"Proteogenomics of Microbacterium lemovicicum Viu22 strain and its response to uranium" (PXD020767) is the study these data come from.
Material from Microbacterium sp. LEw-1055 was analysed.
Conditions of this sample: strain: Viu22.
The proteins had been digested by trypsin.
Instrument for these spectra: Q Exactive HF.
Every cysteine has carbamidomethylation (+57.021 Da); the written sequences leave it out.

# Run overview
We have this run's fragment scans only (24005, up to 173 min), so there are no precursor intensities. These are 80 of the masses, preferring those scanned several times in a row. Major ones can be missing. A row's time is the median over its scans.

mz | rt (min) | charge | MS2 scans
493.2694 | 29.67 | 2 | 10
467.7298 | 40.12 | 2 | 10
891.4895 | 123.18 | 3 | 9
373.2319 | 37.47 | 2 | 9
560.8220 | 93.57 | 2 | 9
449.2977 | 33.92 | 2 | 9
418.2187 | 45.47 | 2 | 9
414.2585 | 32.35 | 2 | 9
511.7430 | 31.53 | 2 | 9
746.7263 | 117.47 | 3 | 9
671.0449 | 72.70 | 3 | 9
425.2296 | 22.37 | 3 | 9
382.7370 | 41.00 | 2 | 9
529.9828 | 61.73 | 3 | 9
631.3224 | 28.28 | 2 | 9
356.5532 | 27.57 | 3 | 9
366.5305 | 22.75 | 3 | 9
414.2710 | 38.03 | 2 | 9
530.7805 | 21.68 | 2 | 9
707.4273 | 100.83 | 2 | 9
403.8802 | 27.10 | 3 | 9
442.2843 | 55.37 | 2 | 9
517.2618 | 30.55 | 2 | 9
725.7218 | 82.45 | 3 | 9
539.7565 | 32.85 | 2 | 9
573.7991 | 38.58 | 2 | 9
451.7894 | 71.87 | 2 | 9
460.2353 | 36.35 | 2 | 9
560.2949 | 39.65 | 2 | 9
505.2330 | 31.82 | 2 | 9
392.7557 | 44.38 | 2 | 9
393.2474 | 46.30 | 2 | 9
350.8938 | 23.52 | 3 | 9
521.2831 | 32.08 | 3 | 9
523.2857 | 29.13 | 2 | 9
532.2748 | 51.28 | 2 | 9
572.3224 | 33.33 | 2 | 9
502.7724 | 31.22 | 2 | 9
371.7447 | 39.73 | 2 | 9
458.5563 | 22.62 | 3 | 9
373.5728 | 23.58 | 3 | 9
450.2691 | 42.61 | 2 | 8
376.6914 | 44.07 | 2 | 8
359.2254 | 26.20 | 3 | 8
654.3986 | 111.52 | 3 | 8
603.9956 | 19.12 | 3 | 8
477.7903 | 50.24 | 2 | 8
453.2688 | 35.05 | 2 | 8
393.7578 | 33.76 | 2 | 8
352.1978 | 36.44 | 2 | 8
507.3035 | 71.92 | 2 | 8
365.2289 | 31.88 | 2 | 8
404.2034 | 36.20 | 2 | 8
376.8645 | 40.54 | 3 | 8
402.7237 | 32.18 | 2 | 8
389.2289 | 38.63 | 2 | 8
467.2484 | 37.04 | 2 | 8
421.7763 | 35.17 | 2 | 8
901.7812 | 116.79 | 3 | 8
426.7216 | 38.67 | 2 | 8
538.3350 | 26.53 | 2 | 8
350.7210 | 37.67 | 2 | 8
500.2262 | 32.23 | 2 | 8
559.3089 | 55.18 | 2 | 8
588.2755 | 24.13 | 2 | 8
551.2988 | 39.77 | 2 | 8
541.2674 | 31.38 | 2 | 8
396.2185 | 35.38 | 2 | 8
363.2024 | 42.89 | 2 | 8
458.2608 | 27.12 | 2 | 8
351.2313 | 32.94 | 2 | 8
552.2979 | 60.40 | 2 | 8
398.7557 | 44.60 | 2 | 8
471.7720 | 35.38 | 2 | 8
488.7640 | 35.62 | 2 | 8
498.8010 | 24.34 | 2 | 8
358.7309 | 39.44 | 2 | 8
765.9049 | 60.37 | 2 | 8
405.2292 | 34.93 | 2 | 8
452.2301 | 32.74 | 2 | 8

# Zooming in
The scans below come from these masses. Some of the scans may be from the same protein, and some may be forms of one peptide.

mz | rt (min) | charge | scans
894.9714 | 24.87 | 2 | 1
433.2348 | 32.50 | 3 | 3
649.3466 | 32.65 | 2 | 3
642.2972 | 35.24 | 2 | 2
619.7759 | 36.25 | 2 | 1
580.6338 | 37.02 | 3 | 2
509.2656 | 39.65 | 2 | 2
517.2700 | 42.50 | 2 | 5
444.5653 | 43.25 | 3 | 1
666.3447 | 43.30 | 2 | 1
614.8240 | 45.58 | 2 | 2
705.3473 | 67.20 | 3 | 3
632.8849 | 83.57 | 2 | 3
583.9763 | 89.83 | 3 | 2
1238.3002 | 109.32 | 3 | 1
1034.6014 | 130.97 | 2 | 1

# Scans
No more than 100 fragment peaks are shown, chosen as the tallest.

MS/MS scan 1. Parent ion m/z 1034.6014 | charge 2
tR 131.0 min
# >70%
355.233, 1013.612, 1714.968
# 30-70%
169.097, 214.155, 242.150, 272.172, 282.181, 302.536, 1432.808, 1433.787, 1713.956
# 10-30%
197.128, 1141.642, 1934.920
Annotated peaks:
  272.172 y2
  1013.612 y9
  1713.956 y16
  242.150 b2
  355.233 b3
  214.155 a2
  169.097 PA internal
  197.128 VP internal
  282.181 LPA internal
  1714.968 y16 iso1
Proposed peptide: QLLPALGSFQPTFLLAVPR [good, 90%]

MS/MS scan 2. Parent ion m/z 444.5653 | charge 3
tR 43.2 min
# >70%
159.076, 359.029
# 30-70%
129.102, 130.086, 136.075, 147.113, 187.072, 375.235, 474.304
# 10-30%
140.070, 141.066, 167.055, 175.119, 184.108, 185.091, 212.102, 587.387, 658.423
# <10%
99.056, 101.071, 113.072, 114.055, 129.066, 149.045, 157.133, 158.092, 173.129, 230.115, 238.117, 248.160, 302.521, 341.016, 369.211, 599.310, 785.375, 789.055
Annotated peaks:
  147.113 y1
  248.160 y2
  187.072 b2
  129.102 y1-H2O
  130.086 y1-NH3
  159.076 a2
Proposed peptide: DADAIAREELTK [good, 90%]
Likely co-fragmented peptide: QTALVSLR/2 at m/z 444.27, with y1 175.119, b2 230.115, y3 375.235, y4 474.304, y5 587.387, y6 658.423

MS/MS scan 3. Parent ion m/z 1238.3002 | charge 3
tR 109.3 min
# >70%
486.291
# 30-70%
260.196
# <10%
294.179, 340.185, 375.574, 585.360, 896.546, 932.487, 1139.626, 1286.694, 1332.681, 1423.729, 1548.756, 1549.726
Annotated peaks:
  260.196 y2
  486.291 y4
  585.360 y5
  896.546 y8
  1139.626 y11
  1286.694 y12
  932.487 b7
  1332.681 b11
  1548.756 b13
  340.185 EPL internal
Proposed peptide: YREQLLETVAETDEELLEKHFGGEPLTVPEIK [good, 90%]

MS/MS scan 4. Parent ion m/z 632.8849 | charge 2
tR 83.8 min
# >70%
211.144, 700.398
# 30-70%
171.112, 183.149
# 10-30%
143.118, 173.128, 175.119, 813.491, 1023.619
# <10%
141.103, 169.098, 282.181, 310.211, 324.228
Annotated peaks:
  175.119 y1
  700.398 y6
  1023.619 y9
  171.112 b2
  143.118 a2
  141.103 AP-CO internal
  169.098 AP internal
  183.149 PL-CO internal
  211.144 PL internal
  282.181 APL internal
  310.211 PLV internal
  324.228 PLL internal
Proposed peptide: VAAPLLPLVSER [fair, 80%] or VAAPLIPLVSER [speculative, 10%]

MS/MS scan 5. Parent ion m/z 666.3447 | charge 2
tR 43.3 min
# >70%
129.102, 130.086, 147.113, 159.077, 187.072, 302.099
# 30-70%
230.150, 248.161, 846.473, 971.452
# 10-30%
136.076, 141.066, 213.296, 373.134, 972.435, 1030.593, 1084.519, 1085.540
The same neutral mass as scan 2, at another charge and at about the same time. Recurring here: that scan's b2, y1 and y2.
Annotated peaks:
  147.113 y1
  248.161 y2
  846.473 y7
  1030.593 y9
  187.072 b2
  302.099 b3
  373.134 b4
  971.452 b9
  1084.519 b10
  129.102 y1-H2O
  130.086 y1-NH3
  230.150 y2-H2O
  159.077 a2
Proposed peptide: DADAIAREELTK [firm, 99%]

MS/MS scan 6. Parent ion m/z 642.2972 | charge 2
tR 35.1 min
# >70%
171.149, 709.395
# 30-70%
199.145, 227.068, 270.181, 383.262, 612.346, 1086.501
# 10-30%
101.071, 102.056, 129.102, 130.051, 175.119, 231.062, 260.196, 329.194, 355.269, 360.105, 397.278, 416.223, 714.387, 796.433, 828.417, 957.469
Annotated peaks:
  175.119 y1
  329.194 y3
  416.223 y4
  612.346 y6
  709.395 y7
  796.433 y8
  130.051 b1
  360.105 b3
  227.068 b2-H2O
  102.056 a1
  101.071 Q immonium
Proposed peptide: [Acetyl]-SDDQSPPVSGPR [firm, 99%]

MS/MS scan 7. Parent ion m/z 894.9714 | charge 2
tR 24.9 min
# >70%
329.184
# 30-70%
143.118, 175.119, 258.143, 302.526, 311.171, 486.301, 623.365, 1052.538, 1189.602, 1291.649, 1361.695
Annotated peaks:
  175.119 y1
  486.301 y4
  623.365 y5
  1052.538 y9
  1189.602 y10
  1361.695 y12
  258.143 b3
  329.184 b4
  311.171 b4-H2O
  143.118 a2
Proposed peptide: AVSAVATHSNVEHPLTR [firm, 99%]

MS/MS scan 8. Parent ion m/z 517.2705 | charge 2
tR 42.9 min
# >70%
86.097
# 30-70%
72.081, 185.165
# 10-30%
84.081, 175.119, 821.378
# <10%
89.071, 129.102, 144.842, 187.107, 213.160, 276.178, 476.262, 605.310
Annotated peaks:
  175.119 y1
  476.262 y4
  605.310 y5
  821.378 y7
  213.160 b2
  185.165 a2
  72.081 V immonium
  86.097 L/I immonium
Proposed peptide: LVTDEMVAR [firm, 99%]

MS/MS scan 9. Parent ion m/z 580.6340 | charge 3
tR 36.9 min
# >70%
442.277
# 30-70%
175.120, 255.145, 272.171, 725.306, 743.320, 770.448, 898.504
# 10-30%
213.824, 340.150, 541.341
Annotated peaks:
  175.120 y1
  272.171 y2
  442.277 y4
  541.341 y5
  770.448 y7
  898.504 y8
  340.150 b3
  743.320 b7
  255.145 y2-NH3
  725.306 b7-H2O
Proposed peptide: AMHTSNTVQTQVGLPR [firm, 99%]

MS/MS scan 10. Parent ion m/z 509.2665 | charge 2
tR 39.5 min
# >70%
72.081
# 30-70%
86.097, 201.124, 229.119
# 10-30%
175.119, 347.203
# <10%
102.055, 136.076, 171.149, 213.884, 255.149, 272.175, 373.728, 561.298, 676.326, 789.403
Annotated peaks:
  175.119 y1
  347.203 y3
  561.298 y5
  676.326 y6
  789.403 y7
  229.119 b2
  201.124 a2
  72.081 V immonium
  86.097 L/I immonium
  102.055 E immonium
Proposed peptide: VEIDVDTAR [firm, 99%]

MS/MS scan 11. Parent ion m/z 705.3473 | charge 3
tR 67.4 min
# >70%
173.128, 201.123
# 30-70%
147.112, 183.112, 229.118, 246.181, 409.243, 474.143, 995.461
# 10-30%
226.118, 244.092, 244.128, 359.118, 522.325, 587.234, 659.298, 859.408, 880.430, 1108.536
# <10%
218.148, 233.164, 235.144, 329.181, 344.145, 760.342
Annotated peaks:
  147.112 y1
  246.181 y2
  409.243 y3
  522.325 y4
  880.430 y7
  995.461 y8
  1108.536 y9
  201.123 b2
  859.408 b8
  183.112 b2-H2O
  173.128 a2
  229.118 LD internal
  244.092 NE internal
  244.128 DK internal
  344.145 LDD internal
  359.118 DDQ internal
  474.143 DDQD internal
Proposed peptide: VTADKTNEFLDDQDLYVK [firm, 99%]

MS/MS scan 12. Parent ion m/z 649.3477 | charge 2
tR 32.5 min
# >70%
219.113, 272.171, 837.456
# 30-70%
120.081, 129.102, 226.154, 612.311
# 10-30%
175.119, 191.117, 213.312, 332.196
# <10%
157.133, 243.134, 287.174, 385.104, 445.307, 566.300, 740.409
Annotated peaks:
  175.119 y1
  272.171 y2
  612.311 y5
  740.409 y6
  837.456 y7
  219.113 b2
  332.196 b3
  191.117 a2
  226.154 PK internal
  243.134 IE internal
  120.081 F immonium
Proposed peptide: FAIEPKPNEPR [firm, 99%]

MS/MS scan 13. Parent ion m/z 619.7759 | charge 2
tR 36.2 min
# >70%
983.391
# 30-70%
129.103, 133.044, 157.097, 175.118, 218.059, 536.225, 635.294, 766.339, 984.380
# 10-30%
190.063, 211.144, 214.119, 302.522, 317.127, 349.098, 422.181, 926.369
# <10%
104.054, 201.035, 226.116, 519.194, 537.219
Annotated peaks:
  175.118 y1
  422.181 y3
  536.225 y4
  635.294 y5
  766.339 y6
  926.369 y7
  983.391 y8
  157.097 b2
  519.194 y4-NH3
  129.103 a2
  190.063 GC-CO internal
  214.119 VN internal
  218.059 GC internal
  317.127 VGC internal
  349.098 GCM internal
  104.054 M immonium
  133.044 C(cam) immonium
Proposed peptide: VGVGCMVNSCR [firm, 99%]

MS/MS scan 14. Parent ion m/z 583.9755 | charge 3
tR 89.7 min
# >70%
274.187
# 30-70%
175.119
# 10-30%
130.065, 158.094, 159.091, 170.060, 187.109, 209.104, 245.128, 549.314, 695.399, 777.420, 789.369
Annotated peaks:
  175.119 y1
  274.187 y2
  789.369 y7
  209.104 b2
  549.314 b6
  777.420 b8
  158.094 y1-NH3
Proposed peptide: AHLGAVLDAIEDGVDVR [good, 90%]

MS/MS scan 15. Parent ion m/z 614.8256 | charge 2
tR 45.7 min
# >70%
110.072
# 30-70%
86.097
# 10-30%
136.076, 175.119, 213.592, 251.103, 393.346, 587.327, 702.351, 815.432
Annotated peaks:
  175.119 y1
  587.327 y5
  702.351 y6
  815.432 y7
  86.097 L/I immonium
  110.072 H immonium
  136.076 Y immonium
Proposed peptide: LYHLDLNGQR [fair, 80%] or LYHIDLNGQR [speculative, 10%]

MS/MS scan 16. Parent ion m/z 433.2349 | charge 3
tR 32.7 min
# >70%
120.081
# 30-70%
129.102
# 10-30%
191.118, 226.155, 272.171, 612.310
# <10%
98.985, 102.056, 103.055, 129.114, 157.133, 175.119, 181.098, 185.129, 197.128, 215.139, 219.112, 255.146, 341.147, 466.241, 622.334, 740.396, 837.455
Same neutral mass as scan 12, at another charge and at about the same time. The peaks in common include that scan's b2, y1, y2, y5 and y7.
Annotated peaks:
  175.119 y1
  272.171 y2
  612.310 y5
  837.455 y7
  219.112 b2
  255.146 y2-NH3
  191.118 a2
  157.133 AI-CO internal
  185.129 AI internal
  226.155 PK internal
  341.147 PNE internal
  102.056 E immonium
  120.081 F immonium
  129.114 R immonium
Proposed peptide: FAIEPKPNEPR [firm, 99%]

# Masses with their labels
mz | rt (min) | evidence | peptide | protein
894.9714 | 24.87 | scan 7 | AVSAVATHSNVEHPLTR | -
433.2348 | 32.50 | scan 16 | FAIEPKPNEPR | xylA
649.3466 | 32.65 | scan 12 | FAIEPKPNEPR | xylA
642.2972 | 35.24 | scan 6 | [Acetyl]-SDDQSPPVSGPR | -
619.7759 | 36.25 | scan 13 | VGVGCMVNSCR | alcohol dehydrogenase (NADP(+)) (A0A4Y3QQ24)
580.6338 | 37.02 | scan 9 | AMHTSNTVQTQVGLPR | -
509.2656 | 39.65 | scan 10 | VEIDVDTAR | -
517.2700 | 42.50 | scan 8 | LVTDEMVAR | -
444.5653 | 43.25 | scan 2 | DADAIAREELTK | -
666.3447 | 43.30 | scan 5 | DADAIAREELTK | -
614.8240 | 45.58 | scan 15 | LYHLDLNGQR (I or L uncertain) | xylA
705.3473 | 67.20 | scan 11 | VTADKTNEFLDDQDLYVK | -
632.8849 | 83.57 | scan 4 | VAAPLLPLVSER (I or L uncertain) | ileS
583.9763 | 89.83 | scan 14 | AHLGAVLDAIEDGVDVR | -
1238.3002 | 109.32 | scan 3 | YREQLLETVAETDEELLEKHFGGEPLTVPEIK | -
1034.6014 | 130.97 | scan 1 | QLLPALGSFQPTFLLAVPR | -

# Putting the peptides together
- Scans 12, 15 and 16: 2 peptides of Xylose isomerase (xylA, A0A147F4J9, Microbacterium testaceum). These scans cover residues 177-187 and 240-249 of its 395 residues.